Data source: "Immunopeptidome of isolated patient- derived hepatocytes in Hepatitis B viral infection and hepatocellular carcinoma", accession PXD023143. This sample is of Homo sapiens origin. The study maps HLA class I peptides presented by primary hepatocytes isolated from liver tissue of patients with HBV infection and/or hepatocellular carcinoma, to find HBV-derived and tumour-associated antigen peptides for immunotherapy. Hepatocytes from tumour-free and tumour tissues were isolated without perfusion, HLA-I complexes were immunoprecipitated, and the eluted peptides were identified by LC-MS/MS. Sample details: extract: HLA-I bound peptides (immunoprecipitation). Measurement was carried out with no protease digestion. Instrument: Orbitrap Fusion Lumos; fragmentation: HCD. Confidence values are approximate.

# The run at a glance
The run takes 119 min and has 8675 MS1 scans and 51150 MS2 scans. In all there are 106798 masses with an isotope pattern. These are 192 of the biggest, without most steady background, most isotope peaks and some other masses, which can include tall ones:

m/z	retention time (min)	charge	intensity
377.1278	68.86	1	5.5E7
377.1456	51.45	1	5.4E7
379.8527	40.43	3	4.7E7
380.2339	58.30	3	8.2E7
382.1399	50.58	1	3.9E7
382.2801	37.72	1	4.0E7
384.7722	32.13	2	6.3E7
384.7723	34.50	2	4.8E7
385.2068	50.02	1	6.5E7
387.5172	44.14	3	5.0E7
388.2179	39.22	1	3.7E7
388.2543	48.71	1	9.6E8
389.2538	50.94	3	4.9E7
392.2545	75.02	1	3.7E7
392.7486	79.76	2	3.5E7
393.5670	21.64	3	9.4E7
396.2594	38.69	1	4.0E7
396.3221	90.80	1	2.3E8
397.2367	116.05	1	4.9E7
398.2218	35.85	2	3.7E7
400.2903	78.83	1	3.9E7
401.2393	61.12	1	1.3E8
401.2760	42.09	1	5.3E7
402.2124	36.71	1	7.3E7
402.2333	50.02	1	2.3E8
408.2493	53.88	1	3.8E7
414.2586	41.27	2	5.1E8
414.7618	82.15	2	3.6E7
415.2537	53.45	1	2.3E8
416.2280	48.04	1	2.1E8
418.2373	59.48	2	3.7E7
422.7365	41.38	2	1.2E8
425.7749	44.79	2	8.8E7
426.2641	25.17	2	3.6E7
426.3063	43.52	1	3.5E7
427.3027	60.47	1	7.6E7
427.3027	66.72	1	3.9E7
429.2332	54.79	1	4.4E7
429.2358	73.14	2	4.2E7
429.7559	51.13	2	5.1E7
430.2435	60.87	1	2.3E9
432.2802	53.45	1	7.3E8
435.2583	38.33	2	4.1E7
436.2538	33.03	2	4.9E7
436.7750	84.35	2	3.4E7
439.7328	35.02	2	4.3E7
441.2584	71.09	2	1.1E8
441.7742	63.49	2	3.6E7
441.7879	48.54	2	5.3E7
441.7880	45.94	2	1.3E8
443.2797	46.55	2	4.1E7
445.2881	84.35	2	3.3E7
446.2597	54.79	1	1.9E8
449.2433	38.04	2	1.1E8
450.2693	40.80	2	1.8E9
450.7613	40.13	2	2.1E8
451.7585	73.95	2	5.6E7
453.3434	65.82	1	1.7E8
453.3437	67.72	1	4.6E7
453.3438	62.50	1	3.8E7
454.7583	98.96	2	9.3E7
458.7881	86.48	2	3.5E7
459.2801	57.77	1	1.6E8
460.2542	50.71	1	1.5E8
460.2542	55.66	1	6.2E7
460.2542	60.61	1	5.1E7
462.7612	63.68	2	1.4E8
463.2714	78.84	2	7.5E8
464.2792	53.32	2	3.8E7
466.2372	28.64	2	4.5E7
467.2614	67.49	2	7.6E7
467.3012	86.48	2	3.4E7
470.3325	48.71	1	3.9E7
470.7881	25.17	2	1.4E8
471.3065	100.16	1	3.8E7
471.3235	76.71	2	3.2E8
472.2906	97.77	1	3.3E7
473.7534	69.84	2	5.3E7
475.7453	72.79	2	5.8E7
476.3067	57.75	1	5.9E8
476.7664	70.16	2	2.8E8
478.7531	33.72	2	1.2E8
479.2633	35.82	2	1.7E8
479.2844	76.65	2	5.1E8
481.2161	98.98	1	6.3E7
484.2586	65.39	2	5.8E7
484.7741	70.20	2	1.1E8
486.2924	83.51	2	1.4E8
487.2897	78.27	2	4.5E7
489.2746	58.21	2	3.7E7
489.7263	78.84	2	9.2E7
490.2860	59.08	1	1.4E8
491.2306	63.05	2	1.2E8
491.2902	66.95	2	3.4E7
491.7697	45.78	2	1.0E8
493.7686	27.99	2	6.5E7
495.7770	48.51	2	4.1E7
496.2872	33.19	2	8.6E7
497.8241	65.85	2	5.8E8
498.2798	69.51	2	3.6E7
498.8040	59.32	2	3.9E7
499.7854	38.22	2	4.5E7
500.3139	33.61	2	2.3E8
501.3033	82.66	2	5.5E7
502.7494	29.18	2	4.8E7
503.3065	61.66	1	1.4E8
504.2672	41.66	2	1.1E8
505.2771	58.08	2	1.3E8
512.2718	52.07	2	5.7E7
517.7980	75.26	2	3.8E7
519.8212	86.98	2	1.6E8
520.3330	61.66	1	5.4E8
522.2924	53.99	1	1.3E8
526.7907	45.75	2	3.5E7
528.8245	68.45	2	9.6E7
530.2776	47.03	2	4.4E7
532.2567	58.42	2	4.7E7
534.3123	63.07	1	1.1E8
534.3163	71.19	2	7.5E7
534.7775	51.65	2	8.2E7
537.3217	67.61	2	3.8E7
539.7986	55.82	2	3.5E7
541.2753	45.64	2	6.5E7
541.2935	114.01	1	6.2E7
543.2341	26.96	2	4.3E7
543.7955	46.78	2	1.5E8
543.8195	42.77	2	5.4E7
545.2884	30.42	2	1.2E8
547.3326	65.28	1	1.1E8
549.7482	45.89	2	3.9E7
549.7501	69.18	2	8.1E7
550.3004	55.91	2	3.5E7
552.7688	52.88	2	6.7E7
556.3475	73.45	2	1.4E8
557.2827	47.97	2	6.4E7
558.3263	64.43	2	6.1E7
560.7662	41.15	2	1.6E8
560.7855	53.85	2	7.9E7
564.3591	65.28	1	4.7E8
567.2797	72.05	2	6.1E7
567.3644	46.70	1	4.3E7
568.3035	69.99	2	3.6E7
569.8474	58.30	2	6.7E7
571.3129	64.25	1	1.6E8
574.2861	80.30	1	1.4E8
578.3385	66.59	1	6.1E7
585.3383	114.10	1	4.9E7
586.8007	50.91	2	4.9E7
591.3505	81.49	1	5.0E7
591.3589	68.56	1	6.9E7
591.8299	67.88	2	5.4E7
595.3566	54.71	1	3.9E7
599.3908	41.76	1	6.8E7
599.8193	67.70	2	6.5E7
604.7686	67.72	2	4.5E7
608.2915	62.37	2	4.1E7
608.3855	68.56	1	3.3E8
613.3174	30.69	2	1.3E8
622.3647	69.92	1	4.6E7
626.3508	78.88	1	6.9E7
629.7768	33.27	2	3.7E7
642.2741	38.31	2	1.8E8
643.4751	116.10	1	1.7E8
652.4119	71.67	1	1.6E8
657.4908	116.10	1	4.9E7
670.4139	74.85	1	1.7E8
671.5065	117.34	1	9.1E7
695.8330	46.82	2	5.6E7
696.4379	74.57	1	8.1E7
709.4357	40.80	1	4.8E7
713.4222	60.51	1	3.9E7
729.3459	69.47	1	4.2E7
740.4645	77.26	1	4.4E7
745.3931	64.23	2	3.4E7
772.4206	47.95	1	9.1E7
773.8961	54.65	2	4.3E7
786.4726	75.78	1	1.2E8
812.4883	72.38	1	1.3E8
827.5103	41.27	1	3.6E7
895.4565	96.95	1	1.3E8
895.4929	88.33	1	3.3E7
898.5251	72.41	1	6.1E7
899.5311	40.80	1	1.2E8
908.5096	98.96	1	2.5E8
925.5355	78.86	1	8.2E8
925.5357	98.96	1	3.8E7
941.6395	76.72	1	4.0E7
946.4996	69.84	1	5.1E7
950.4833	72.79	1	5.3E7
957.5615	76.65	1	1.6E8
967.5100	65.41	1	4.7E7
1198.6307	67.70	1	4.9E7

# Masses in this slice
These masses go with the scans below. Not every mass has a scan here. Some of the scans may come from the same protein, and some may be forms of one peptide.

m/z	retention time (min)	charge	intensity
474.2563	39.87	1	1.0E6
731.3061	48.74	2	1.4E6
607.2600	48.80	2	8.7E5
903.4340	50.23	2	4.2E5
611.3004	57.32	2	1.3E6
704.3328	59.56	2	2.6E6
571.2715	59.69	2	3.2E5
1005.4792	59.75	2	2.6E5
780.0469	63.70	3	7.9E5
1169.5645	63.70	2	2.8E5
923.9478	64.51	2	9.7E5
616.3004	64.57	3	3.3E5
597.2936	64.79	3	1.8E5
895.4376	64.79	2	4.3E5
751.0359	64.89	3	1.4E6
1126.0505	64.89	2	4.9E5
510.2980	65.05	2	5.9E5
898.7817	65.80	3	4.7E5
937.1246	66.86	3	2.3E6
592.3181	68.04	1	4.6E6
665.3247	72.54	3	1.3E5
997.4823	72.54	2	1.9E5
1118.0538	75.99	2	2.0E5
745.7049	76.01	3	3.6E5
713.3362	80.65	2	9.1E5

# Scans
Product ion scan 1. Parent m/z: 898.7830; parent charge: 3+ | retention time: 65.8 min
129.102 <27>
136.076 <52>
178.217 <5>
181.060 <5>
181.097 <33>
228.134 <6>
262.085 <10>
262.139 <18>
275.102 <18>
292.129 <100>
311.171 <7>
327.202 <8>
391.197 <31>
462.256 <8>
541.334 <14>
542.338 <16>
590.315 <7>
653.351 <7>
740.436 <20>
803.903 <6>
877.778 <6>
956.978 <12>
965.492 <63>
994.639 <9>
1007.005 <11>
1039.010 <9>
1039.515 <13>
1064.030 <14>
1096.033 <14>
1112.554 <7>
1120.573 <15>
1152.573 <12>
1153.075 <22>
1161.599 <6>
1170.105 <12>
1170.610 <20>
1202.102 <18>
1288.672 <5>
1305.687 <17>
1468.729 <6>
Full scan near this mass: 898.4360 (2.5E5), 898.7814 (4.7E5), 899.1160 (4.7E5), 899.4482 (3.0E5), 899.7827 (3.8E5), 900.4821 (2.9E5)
Plausible peptides: {"YQVLNM[Oxidation]PNLNADQRNGFIQSLKD": "90%"}
Source protein: Immunoglobulin G-binding protein A (spa, P38507, Staphylococcus aureus), a common contaminant
Peak identities: 136.076 [Imm-Y] | 228.134 [internal-QV] | 262.085 [internal-NM[Oxidation]] | 262.139 [y2] | 275.102 [b2-NH3] | 292.129 [b2] | 327.202 [internal-VLN] | 391.197 [b3] | 462.256 [y4] | 590.315 [y5] | 653.351 [y11²⁺] | 956.978 [y17-NH3²⁺] | 965.492 [y17²⁺] | 1007.005 [y18-CH4SO²⁺] | 1039.010 [y18²⁺] | 1039.515 [y18²⁺ isotope] | 1064.030 [y19-CH4SO²⁺] | 1096.033 [y19²⁺] | 1120.573 [y20-CH4SO²⁺] | 1152.573 [y20²⁺] | 1153.075 [y20²⁺ isotope] | 1170.105 [y21-CH4SO²⁺] | 1170.610 [y21-CH4SO²⁺ isotope] | 1202.102 [y21²⁺] | 1288.672 [y11-NH3] | 1305.687 [y11]

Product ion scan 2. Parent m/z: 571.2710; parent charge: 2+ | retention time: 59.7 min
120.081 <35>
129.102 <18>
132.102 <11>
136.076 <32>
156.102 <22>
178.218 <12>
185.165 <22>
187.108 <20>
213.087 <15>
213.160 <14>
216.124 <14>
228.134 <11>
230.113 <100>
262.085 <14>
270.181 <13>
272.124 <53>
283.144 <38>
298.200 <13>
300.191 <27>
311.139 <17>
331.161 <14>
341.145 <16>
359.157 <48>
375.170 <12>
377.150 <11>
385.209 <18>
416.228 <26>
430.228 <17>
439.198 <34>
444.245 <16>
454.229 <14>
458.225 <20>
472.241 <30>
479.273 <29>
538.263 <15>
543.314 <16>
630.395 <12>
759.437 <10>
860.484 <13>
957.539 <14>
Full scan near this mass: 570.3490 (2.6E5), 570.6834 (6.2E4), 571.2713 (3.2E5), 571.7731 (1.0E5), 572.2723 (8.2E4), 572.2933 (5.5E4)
Plausible peptides: {"FYQVLNM[Oxidation]PN": "99%"}
Source protein: Immunoglobulin G-binding protein A (spa, P38507, Staphylococcus aureus), a common contaminant
Peak identities: 120.081 [Imm-F] | 136.076 [Imm-Y] | 213.087 [y2-NH3] | 230.113 [y2] | 283.144 [a2] | 311.139 [b2] | 375.170 [internal-LNM[Oxidation]] | 377.150 [y3] | 439.198 [b3] | 538.263 [b4]

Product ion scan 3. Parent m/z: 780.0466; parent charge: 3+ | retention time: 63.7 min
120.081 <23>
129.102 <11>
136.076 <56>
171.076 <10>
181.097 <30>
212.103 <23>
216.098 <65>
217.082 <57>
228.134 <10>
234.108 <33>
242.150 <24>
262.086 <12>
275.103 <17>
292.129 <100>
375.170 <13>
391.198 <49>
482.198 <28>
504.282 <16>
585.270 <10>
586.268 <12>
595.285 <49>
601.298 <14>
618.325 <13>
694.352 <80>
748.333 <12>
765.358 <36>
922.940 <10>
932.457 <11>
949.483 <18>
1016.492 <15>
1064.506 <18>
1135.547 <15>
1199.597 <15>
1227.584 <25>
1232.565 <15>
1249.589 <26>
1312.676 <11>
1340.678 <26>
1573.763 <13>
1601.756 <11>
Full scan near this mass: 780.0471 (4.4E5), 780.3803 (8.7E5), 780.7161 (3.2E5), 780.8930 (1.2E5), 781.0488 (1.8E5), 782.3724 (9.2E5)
Relative to scan 1, this peptide measures about 356.21 Da lighter. The peaks in common include scan 1's b2 and b3. Moved by the same mass: scan 1's y5 to 234.108 (y2 here), y11 to 949.483 (y8 here).
Plausible peptides: {"YQVLNM[Oxidation]PNLNADQRNGFIQS": "99%"}
Source protein: Immunoglobulin G-binding protein A (spa, P38507, Staphylococcus aureus), a common contaminant
Peak identities: 120.081 [Imm-F] | 136.076 [Imm-Y] | 212.103 [internal-PN] | 216.098 [y2-H2O] | 217.082 [y2-NH3] | 228.134 [internal-QV] | 234.108 [y2] | 242.150 [internal-IQ] | 262.086 [internal-NM[Oxidation]] | 275.103 [b2-NH3] | 292.129 [b2] | 375.170 [internal-LNM[Oxidation]] | 391.198 [b3] | 504.282 [b4] | 601.298 [b5-NH3] | 618.325 [b5] | 748.333 [b6-NH3] | 765.358 [b6] | 922.940 [b16²⁺] | 932.457 [y8-NH3] | 949.483 [y8] | 1064.506 [y9] | 1135.547 [y10] | 1232.565 [y11-NH3] | 1249.589 [y11] | 1573.763 [y14]

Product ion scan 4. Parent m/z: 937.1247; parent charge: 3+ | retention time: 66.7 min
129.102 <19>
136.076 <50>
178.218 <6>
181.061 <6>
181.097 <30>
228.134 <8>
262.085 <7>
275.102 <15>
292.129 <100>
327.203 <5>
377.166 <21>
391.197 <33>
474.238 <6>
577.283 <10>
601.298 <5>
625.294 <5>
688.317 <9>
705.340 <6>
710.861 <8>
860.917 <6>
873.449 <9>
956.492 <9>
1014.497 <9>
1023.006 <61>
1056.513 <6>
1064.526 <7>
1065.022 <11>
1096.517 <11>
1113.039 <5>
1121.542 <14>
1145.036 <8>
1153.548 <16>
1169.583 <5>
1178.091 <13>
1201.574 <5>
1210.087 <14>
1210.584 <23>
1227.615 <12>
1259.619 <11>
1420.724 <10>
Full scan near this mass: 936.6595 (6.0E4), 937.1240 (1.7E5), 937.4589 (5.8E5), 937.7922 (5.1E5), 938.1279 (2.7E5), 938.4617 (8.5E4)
Compared with scan 1, this peptide measures about 115.03 Da heavier. Shared peaks include scan 1's b2 and b3. Shifted by that mass, divided by the ion's charge: scan 1's y2 to 377.166 (y3 here), y4 to 577.283 (y5 here), y5 to 705.340 (y6 here), y11 to 1420.724 (y12 here), y11²⁺ to 710.861 (y12²⁺ here).
Plausible peptides: {"YQVLNM[Oxidation]PNLNADQRNGFIQSLKDD": "90%"}
Source protein: Immunoglobulin G-binding protein A (spa, P38507, Staphylococcus aureus), a common contaminant
Peak identities: 136.076 [Imm-Y] | 228.134 [internal-QV] | 262.085 [internal-NM[Oxidation]] | 275.102 [b2-NH3] | 292.129 [b2] | 327.203 [internal-VLN] | 377.166 [y3] | 391.197 [b3] | 474.238 [internal-VLNM[Oxidation]] | 577.283 [y5] | 601.298 [b5-NH3] | 625.294 [internal-PNLNAD] | 688.317 [y6-NH3] | 705.340 [y6] | 710.861 [y12²⁺] | 860.917 [y15²⁺] | 1014.497 [y18-NH3²⁺] | 1023.006 [y18²⁺] | 1064.526 [y19-CH4SO²⁺] | 1065.022 [y19-CH4SO²⁺ isotope] | 1096.517 [y19²⁺] | 1121.542 [y20-CH4SO²⁺] | 1145.036 [y20-NH3²⁺] | 1153.548 [y20²⁺] | 1178.091 [y21-CH4SO²⁺] | 1201.574 [y21-NH3²⁺] | 1210.087 [y21²⁺] | 1210.584 [y21²⁺ isotope] | 1227.615 [y22-CH4SO²⁺] | 1259.619 [y22²⁺] | 1420.724 [y12]

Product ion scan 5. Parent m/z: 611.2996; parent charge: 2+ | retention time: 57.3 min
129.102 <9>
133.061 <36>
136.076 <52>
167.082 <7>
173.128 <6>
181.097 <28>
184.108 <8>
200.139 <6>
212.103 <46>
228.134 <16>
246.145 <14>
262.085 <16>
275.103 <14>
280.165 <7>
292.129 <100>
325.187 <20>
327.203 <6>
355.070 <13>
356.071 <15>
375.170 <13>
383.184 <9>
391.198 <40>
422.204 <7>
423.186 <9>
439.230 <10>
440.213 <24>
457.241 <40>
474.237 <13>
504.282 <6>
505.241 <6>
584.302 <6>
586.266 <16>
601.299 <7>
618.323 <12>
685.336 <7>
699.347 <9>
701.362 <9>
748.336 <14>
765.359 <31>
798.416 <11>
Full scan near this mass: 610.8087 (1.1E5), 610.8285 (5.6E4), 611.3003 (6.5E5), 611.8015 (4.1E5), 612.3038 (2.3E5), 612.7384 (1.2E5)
Relative to scan 3, the neutral mass is about 1116.53 Da lighter. The peaks in common include scan 3's b2, b3, b4, b5 and b6. Shifted by that mass: that scan's y11 to 133.061 (y1 here), y14 to 457.241 (y4 here).
Plausible peptides: {"YQVLNM[Oxidation]PNLN": "99%"}
Source protein: Immunoglobulin G-binding protein A (spa, P38507, Staphylococcus aureus), a common contaminant
Peak identities: 133.061 [y1] | 136.076 [Imm-Y] | 184.108 [internal-PN-CO] | 212.103 [internal-PN] | 228.134 [y2-H2O] | 246.145 [y2] | 262.085 [internal-NM[Oxidation]] | 275.103 [b2-NH3] | 292.129 [b2] | 325.187 [internal-PNL] | 327.203 [internal-VLN] | 375.170 [internal-LNM[Oxidation]] | 391.198 [b3] | 439.230 [y4-H2O] | 440.213 [y4-NH3] | 457.241 [y4] | 474.237 [internal-VLNM[Oxidation]] | 504.282 [b4] | 601.299 [b5-NH3] | 618.323 [b5] | 701.362 [b6-CH4SO] | 748.336 [b6-NH3] | 765.359 [b6] | 798.416 [b7-CH4SO]

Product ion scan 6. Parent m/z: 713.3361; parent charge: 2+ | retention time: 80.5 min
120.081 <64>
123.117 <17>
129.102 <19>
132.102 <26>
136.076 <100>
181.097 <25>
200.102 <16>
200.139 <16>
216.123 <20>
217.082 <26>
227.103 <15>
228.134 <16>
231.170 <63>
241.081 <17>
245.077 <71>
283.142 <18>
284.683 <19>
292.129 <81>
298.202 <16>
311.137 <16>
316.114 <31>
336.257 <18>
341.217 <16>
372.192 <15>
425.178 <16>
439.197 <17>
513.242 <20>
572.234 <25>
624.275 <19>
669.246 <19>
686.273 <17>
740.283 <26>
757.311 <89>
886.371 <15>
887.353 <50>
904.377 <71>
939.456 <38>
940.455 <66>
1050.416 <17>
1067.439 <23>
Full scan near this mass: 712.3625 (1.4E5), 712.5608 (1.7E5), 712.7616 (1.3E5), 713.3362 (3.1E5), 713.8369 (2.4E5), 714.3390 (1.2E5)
Plausible peptides: {"DEAQQNAFYQVL": "99%"}
Source protein: Immunoglobulin G-binding protein A (spa, P38507, Staphylococcus aureus), a common contaminant
Peak identities: 120.081 [Imm-F] | 132.102 [y1] | 136.076 [Imm-Y] | 200.102 [internal-AQ] | 200.139 [internal-QV-CO] | 217.082 [a2] | 228.134 [internal-QV] | 231.170 [y2] | 245.077 [b2] | 283.142 [internal-FY-CO] | 292.129 [internal-YQ] | 311.137 [internal-FY] | 316.114 [b3] | 341.217 [y3-H2O] | 439.197 [internal-FYQ] | 572.234 [b5] | 669.246 [b6-NH3] | 686.273 [b6] | 740.283 [b7-NH3] | 757.311 [b7] | 886.371 [b8-H2O] | 887.353 [b8-NH3] | 904.377 [b8] | 1050.416 [b9-NH3] | 1067.439 [b9]

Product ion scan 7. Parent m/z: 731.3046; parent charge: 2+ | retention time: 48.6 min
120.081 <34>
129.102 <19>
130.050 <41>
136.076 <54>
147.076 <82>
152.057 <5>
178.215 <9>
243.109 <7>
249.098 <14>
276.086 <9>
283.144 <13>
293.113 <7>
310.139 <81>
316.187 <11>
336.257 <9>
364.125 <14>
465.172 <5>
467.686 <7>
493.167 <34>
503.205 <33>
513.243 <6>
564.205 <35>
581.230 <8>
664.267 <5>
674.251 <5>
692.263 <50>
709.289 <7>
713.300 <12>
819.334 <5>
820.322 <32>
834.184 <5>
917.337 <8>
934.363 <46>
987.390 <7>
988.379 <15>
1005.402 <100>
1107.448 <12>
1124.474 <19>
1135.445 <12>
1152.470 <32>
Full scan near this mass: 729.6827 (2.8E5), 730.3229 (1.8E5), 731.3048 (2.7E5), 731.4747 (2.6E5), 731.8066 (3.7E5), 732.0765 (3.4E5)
Plausible peptides: {"[Gln->pyro-Glu]-QHDEAQQNAFYQ": "99%"}
Source protein: Immunoglobulin G-binding protein A (spa, P38507, Staphylococcus aureus), a common contaminant
Peak identities: 120.081 [Imm-F] | 130.050 [y1-NH3] | 136.076 [Imm-Y] | 147.076 [y1] | 243.109 [internal-QN] | 249.098 [b2] | 293.113 [y2-NH3] | 310.139 [y2] | 364.125 [b3] | 465.172 [a4] | 467.686 [b8²⁺] | 493.167 [b4] | 503.205 [b9²⁺] | 564.205 [b5] | 664.267 [a6] | 674.251 [b6-H2O] | 692.263 [b6] | 820.322 [b7] | 917.337 [b8-NH3] | 934.363 [b8] | 987.390 [b9-H2O] | 988.379 [b9-NH3] | 1005.402 [b9] | 1124.474 [a10] | 1135.445 [b10-NH3] | 1152.470 [b10]

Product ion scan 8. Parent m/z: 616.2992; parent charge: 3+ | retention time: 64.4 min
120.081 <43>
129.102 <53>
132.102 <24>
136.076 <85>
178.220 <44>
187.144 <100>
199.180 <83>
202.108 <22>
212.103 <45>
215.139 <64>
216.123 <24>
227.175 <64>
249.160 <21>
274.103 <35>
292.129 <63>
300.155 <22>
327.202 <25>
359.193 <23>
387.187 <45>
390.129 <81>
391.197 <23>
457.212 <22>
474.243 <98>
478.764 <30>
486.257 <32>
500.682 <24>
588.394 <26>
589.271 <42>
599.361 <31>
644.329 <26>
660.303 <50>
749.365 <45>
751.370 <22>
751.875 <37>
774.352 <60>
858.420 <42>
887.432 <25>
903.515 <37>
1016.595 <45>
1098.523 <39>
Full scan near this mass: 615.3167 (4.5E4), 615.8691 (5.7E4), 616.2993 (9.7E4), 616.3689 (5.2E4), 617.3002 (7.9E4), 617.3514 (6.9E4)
Plausible peptides: {"YQVLNMPNLNADQRNG": "99%"}
Source protein: Immunoglobulin G-binding protein A (spa, P38507, Staphylococcus aureus), a common contaminant
Peak identities: 136.076 [Imm-Y] | 292.129 [b2] | 327.202 [internal-VLN] | 391.197 [b3] | 457.212 [y4-NH3] | 474.243 [y4] | 589.271 [y5] | 660.303 [y6] | 749.365 [b6] | 774.352 [y7] | 887.432 [y8] | 1098.523 [y10]

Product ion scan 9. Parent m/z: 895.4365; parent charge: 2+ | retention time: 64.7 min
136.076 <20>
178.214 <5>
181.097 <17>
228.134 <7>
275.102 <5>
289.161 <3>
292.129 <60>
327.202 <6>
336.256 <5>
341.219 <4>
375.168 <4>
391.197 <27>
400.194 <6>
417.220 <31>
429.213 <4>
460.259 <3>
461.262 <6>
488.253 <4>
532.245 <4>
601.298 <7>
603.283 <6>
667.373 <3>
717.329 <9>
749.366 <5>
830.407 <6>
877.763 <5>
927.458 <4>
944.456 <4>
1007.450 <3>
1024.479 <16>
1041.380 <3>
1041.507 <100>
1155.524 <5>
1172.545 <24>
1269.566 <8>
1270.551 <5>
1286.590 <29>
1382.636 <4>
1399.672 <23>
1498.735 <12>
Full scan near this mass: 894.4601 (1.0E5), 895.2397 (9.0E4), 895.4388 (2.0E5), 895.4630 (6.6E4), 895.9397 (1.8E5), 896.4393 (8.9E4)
Against scan 8, the neutral mass is about 57.02 Da lighter. Recurring here: that scan's b2, b3 and b6. Moved by the same mass: scan 8's y4 to 417.220 (y3 here), y5 to 532.245 (y4 here), y6 to 603.283 (y5 here), y7 to 717.329 (y6 here), y8 to 830.407 (y7 here).
Plausible peptides: {"YQVLNMPNLNADQRN": "99%"}
Source protein: Immunoglobulin G-binding protein A (spa, P38507, Staphylococcus aureus), a common contaminant
Peak identities: 136.076 [Imm-Y] | 228.134 [internal-QV] | 275.102 [b2-NH3] | 289.161 [y2] | 292.129 [b2] | 327.202 [internal-VLN] | 341.219 [internal-QVL] | 391.197 [b3] | 400.194 [y3-NH3] | 417.220 [y3] | 532.245 [y4] | 601.298 [b5-NH3] | 603.283 [y5] | 717.329 [y6] | 749.366 [b6] | 830.407 [y7] | 944.456 [y8] | 1024.479 [y9-NH3] | 1041.507 [y9] | 1155.524 [y10-NH3] | 1172.545 [y10] | 1269.566 [y11-NH3] | 1286.590 [y11] | 1382.636 [y12-NH3] | 1399.672 [y12] | 1498.735 [y13]

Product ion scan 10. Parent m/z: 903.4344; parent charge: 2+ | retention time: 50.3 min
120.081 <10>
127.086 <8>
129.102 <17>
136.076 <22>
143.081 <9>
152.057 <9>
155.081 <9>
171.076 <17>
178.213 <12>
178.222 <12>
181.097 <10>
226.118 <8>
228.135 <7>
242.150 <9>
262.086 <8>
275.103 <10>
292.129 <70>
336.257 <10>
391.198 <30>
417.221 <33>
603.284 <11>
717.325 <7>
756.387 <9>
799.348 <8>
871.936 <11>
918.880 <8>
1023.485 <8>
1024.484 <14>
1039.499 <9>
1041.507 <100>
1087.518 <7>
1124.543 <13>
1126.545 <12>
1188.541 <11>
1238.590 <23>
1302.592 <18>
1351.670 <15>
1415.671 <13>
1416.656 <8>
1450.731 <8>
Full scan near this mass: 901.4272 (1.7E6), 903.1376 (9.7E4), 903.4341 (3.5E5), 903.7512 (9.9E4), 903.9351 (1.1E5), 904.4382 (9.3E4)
Compared with scan 9, the neutral mass is about 16.00 Da heavier. The peaks in common include that scan's b2, b3, y3, y5, y6 and y9. Shifted by that mass: scan 9's y10 to 1188.541, y11 to 1302.592, y12 to 1415.671.
Plausible peptides: {"YQVLNM[Oxidation]PNLNADQRN": "99%"}
Source protein: Immunoglobulin G-binding protein A (spa, P38507, Staphylococcus aureus), a common contaminant
Peak identities: 136.076 [Imm-Y] | 228.135 [internal-QV] | 262.086 [internal-NM[Oxidation]] | 275.103 [b2-NH3] | 292.129 [b2] | 391.198 [b3] | 417.221 [y3] | 603.284 [y5] | 717.325 [y6] | 1024.484 [y9-NH3] | 1041.507 [y9] | 1124.543 [y10-CH4SO] | 1188.541 [y10] | 1238.590 [y11-CH4SO] | 1302.592 [y11] | 1351.670 [y12-CH4SO] | 1415.671 [y12] | 1450.731 [y13-CH4SO]

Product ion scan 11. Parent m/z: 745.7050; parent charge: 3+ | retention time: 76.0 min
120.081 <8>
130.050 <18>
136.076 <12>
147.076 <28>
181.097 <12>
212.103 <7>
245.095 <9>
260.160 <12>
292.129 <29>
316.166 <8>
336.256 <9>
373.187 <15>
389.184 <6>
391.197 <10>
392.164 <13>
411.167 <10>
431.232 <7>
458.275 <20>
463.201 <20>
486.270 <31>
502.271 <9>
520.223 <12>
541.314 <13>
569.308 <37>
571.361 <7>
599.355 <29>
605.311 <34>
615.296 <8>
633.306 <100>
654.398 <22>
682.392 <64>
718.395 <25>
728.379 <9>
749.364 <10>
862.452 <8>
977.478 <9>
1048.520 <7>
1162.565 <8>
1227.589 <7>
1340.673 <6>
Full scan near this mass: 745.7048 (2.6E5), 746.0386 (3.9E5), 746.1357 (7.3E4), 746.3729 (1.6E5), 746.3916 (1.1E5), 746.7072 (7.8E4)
Relative to scan 8, this peptide measures about 388.22 Da heavier. The peaks in common include scan 8's b2, b3 and b6. Shifted by that mass: that scan's y4 to 862.452 (y7 here), y5 to 977.478 (y8 here), y6 to 1048.520 (y9 here), y7 to 1162.565 (y10 here).
Plausible peptides: {"YQVLNMPNLNADQRNGFIQ": "99%"}
Source protein: Immunoglobulin G-binding protein A (spa, P38507, Staphylococcus aureus), a common contaminant
Peak identities: 120.081 [Imm-F] | 130.050 [y1-NH3] | 136.076 [Imm-Y] | 147.076 [y1] | 260.160 [y2] | 292.129 [b2] | 373.187 [b3-H2O] | 391.197 [b3] | 486.270 [b4-H2O] | 749.364 [b6] | 862.452 [y7] | 977.478 [y8] | 1048.520 [y9] | 1162.565 [y10]

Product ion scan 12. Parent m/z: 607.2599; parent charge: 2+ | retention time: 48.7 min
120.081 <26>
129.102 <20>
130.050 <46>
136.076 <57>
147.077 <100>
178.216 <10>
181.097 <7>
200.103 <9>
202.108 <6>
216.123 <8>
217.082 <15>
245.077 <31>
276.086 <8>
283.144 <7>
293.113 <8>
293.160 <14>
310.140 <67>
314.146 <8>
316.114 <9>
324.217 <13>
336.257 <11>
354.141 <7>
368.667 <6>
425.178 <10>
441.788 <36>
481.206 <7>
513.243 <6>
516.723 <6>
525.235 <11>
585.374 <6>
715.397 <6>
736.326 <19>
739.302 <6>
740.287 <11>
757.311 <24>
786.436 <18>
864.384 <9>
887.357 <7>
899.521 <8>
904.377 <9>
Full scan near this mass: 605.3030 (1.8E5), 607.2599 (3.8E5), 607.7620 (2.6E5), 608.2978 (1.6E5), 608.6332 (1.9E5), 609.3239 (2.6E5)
Compared with scan 6, this peptide measures about 212.15 Da lighter. Shared peaks include scan 6's b2, b3, b7 and b8.
Plausible peptides: {"DEAQQNAFYQ": "99%"}
Source protein: Immunoglobulin G-binding protein A (spa, P38507, Staphylococcus aureus), a common contaminant
Peak identities: 120.081 [Imm-F] | 130.050 [y1-NH3] | 136.076 [Imm-Y] | 147.077 [y1] | 200.103 [internal-AQ] | 217.082 [a2] | 245.077 [b2] | 293.113 [y2-NH3] | 310.140 [y2] | 314.146 [internal-QNA] | 316.114 [b3] | 739.302 [b7-H2O] | 740.287 [b7-NH3] | 757.311 [b7] | 887.357 [b8-NH3] | 904.377 [b8]

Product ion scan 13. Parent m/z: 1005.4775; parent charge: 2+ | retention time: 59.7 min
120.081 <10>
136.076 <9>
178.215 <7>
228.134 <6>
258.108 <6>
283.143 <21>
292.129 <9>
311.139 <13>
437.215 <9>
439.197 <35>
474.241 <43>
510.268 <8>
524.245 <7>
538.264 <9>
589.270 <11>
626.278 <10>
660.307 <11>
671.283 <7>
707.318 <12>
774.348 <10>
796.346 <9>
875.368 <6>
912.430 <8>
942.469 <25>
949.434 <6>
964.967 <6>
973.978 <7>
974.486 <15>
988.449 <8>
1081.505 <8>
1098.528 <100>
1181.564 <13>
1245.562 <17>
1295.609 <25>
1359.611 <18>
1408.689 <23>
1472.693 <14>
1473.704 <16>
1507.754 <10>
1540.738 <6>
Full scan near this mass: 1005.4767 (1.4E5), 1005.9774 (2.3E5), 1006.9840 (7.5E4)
Against scan 2, the neutral mass is about 868.41 Da heavier. Shared peaks include scan 2's b2, b3 and b4. Shifted by that mass: that scan's y2 to 1098.528 (y10 here), y3 to 1245.562 (y11 here).
Plausible peptides: {"FYQVLNM[Oxidation]PNLNADQRNG": "99%"}
Source protein: Immunoglobulin G-binding protein A (spa, P38507, Staphylococcus aureus), a common contaminant
Peak identities: 120.081 [Imm-F] | 136.076 [Imm-Y] | 228.134 [internal-QV] | 283.143 [a2] | 292.129 [internal-YQ] | 311.139 [b2] | 439.197 [b3] | 474.241 [y4] | 510.268 [a4] | 538.264 [b4] | 589.270 [y5] | 660.307 [y6] | 774.348 [y7] | 912.430 [b7] | 1081.505 [y10-NH3] | 1098.528 [y10] | 1181.564 [y11-CH4SO] | 1245.562 [y11] | 1295.609 [y12-CH4SO] | 1359.611 [y12] | 1408.689 [y13-CH4SO] | 1472.693 [y13] | 1473.704 [y13 isotope] | 1507.754 [y14-CH4SO]

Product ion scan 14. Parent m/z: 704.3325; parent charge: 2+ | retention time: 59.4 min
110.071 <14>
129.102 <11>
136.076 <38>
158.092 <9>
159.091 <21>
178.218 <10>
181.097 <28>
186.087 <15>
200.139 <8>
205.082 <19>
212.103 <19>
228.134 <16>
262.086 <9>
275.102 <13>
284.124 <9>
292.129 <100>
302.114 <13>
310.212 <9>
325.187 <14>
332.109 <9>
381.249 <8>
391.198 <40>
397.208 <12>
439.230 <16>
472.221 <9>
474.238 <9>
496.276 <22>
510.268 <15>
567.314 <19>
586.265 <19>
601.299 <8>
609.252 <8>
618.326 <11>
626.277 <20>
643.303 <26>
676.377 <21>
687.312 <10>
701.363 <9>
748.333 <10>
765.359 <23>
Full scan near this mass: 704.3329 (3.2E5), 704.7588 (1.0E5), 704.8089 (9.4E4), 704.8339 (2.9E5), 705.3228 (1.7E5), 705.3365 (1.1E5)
Compared with scan 5, the neutral mass is about 186.07 Da heavier. Shared peaks include that scan's b2, b3, b5 and b6. Moved by the same mass: scan 5's y4 to 643.303 (y6 here).
Plausible peptides: {"YQVLNM[Oxidation]PNLNAD": "90%"}
Source protein: Immunoglobulin G-binding protein A (spa, P38507, Staphylococcus aureus), a common contaminant
Peak identities: 136.076 [Imm-Y] | 158.092 [internal-NA-CO] | 186.087 [internal-NA] | 200.139 [internal-QV-CO] | 205.082 [y2] | 212.103 [internal-PN] | 228.134 [internal-QV] | 262.086 [internal-NM[Oxidation]] | 275.102 [b2-NH3] | 292.129 [b2] | 325.187 [internal-PNL] | 391.198 [b3] | 439.230 [internal-PNLN] | 472.221 [internal-LNM[Oxidation]P] | 474.238 [internal-VLNM[Oxidation]] | 510.268 [internal-PNLNA] | 601.299 [b5-NH3] | 618.326 [b5] | 626.277 [y6-NH3] | 643.303 [y6] | 701.363 [b6-CH4SO] | 748.333 [b6-NH3] | 765.359 [b6]

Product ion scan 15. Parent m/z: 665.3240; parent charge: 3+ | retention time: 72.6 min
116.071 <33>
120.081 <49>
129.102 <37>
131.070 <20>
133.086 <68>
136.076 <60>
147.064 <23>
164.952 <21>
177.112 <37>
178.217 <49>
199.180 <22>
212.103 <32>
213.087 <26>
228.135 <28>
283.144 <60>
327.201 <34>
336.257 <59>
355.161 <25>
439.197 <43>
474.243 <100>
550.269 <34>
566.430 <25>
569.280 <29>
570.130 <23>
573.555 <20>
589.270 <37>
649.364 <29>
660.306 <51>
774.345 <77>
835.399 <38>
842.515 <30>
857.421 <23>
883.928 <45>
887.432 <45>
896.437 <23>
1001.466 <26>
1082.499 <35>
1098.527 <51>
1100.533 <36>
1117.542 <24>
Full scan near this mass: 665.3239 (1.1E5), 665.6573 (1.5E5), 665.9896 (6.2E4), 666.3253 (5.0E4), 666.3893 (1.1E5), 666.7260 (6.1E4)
Against scan 13, this peptide measures about 15.99 Da lighter. Recurring here: that scan's b3, y4, y5, y6, y7 and y10. Moved by the same mass: scan 13's b7 to 896.437.
Plausible peptides: {"FYQVLNMPNLNADQRNG": "99%"}
Source protein: Immunoglobulin G-binding protein A (spa, P38507, Staphylococcus aureus), a common contaminant
Peak identities: 120.081 [Imm-F] | 136.076 [Imm-Y] | 212.103 [internal-PN] | 228.135 [internal-QV] | 283.144 [a2] | 327.201 [internal-VLN] | 439.197 [b3] | 474.243 [y4] | 589.270 [y5] | 660.306 [y6] | 774.345 [y7] | 887.432 [y8] | 896.437 [b7] | 1001.466 [y9] | 1098.527 [y10]

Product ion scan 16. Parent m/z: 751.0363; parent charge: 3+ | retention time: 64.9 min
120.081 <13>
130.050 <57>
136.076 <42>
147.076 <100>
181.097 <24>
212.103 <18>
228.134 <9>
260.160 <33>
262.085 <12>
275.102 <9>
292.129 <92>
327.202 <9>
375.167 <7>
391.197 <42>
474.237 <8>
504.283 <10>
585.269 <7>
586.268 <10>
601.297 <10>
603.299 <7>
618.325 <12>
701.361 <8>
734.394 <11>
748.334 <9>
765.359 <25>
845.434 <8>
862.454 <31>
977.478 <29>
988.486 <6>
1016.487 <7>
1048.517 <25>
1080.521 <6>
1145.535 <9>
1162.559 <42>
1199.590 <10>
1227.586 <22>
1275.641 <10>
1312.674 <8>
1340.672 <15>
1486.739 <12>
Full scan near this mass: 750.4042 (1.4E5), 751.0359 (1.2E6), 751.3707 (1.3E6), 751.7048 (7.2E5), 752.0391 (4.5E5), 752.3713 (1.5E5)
Relative to scan 11, this peptide measures about 15.99 Da heavier. The peaks in common include that scan's b2, b3, y1, y2, y7, y8, y9 and y10. Moved by the same mass: that scan's b6 to 765.359.
Plausible peptides: {"YQVLNM[Oxidation]PNLNADQRNGFIQ": "99%"}
Source protein: Immunoglobulin G-binding protein A (spa, P38507, Staphylococcus aureus), a common contaminant
Peak identities: 120.081 [Imm-F] | 130.050 [y1-NH3] | 136.076 [Imm-Y] | 147.076 [y1] | 212.103 [internal-PN] | 228.134 [internal-QV] | 260.160 [y2] | 262.085 [internal-NM[Oxidation]] | 275.102 [b2-NH3] | 292.129 [b2] | 327.202 [internal-VLN] | 375.167 [internal-LNM[Oxidation]] | 391.197 [b3] | 474.237 [internal-VLNM[Oxidation]] | 504.283 [b4] | 601.297 [b5-NH3] | 618.325 [b5] | 701.361 [b6-CH4SO] | 734.394 [y6] | 748.334 [b6-NH3] | 765.359 [b6] | 845.434 [y7-NH3] | 862.454 [y7] | 977.478 [y8] | 1048.517 [y9] | 1145.535 [y10-NH3] | 1162.559 [y10] | 1275.641 [y11] | 1486.739 [y13]

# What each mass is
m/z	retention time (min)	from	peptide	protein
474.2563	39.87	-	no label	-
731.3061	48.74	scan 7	[Gln->pyro-Glu]-QHDEAQQNAFYQ	spa of Staphylococcus aureus, a contaminant
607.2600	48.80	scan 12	DEAQQNAFYQ	spa of Staphylococcus aureus, a contaminant
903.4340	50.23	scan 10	YQVLNM[Oxidation]PNLNADQRN	spa of Staphylococcus aureus, a contaminant
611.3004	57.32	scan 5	YQVLNM[Oxidation]PNLN	spa of Staphylococcus aureus, a contaminant
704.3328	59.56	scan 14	YQVLNM[Oxidation]PNLNAD	spa of Staphylococcus aureus, a contaminant
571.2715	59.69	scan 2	FYQVLNM[Oxidation]PN	spa of Staphylococcus aureus, a contaminant
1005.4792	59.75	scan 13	FYQVLNM[Oxidation]PNLNADQRNG	spa of Staphylococcus aureus, a contaminant
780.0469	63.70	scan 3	YQVLNM[Oxidation]PNLNADQRNGFIQS	spa of Staphylococcus aureus, a contaminant
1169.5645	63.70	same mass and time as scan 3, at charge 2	YQVLNM[Oxidation]PNLNADQRNGFIQS	spa of Staphylococcus aureus, a contaminant
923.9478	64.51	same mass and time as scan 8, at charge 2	YQVLNMPNLNADQRNG	spa of Staphylococcus aureus, a contaminant
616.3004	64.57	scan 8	YQVLNMPNLNADQRNG	spa of Staphylococcus aureus, a contaminant
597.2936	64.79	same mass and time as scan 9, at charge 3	YQVLNMPNLNADQRN	spa of Staphylococcus aureus, a contaminant
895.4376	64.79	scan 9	YQVLNMPNLNADQRN	spa of Staphylococcus aureus, a contaminant
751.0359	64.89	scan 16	YQVLNM[Oxidation]PNLNADQRNGFIQ	spa of Staphylococcus aureus, a contaminant
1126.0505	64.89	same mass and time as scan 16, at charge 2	YQVLNM[Oxidation]PNLNADQRNGFIQ	spa of Staphylococcus aureus, a contaminant
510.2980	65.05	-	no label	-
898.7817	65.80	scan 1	YQVLNM[Oxidation]PNLNADQRNGFIQSLKD	spa of Staphylococcus aureus, a contaminant
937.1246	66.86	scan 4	YQVLNM[Oxidation]PNLNADQRNGFIQSLKDD	spa of Staphylococcus aureus, a contaminant
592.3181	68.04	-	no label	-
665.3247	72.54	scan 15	FYQVLNMPNLNADQRNG	spa of Staphylococcus aureus, a contaminant
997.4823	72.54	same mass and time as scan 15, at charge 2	FYQVLNMPNLNADQRNG	spa of Staphylococcus aureus, a contaminant
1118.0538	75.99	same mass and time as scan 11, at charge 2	YQVLNMPNLNADQRNGFIQ	spa of Staphylococcus aureus, a contaminant
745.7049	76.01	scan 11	YQVLNMPNLNADQRNGFIQ	spa of Staphylococcus aureus, a contaminant
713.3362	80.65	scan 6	DEAQQNAFYQVL	spa of Staphylococcus aureus, a contaminant

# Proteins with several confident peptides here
- Scans 1, 2, 3, 4, 5, 6, 7, 8, 9, 10, 11, 12, 13, 14, 15 and 16: 13 peptides of Immunoglobulin G-binding protein A (spa, P38507, Staphylococcus aureus), a common contaminant. These scans cover residues 38-71 of its 508 residues.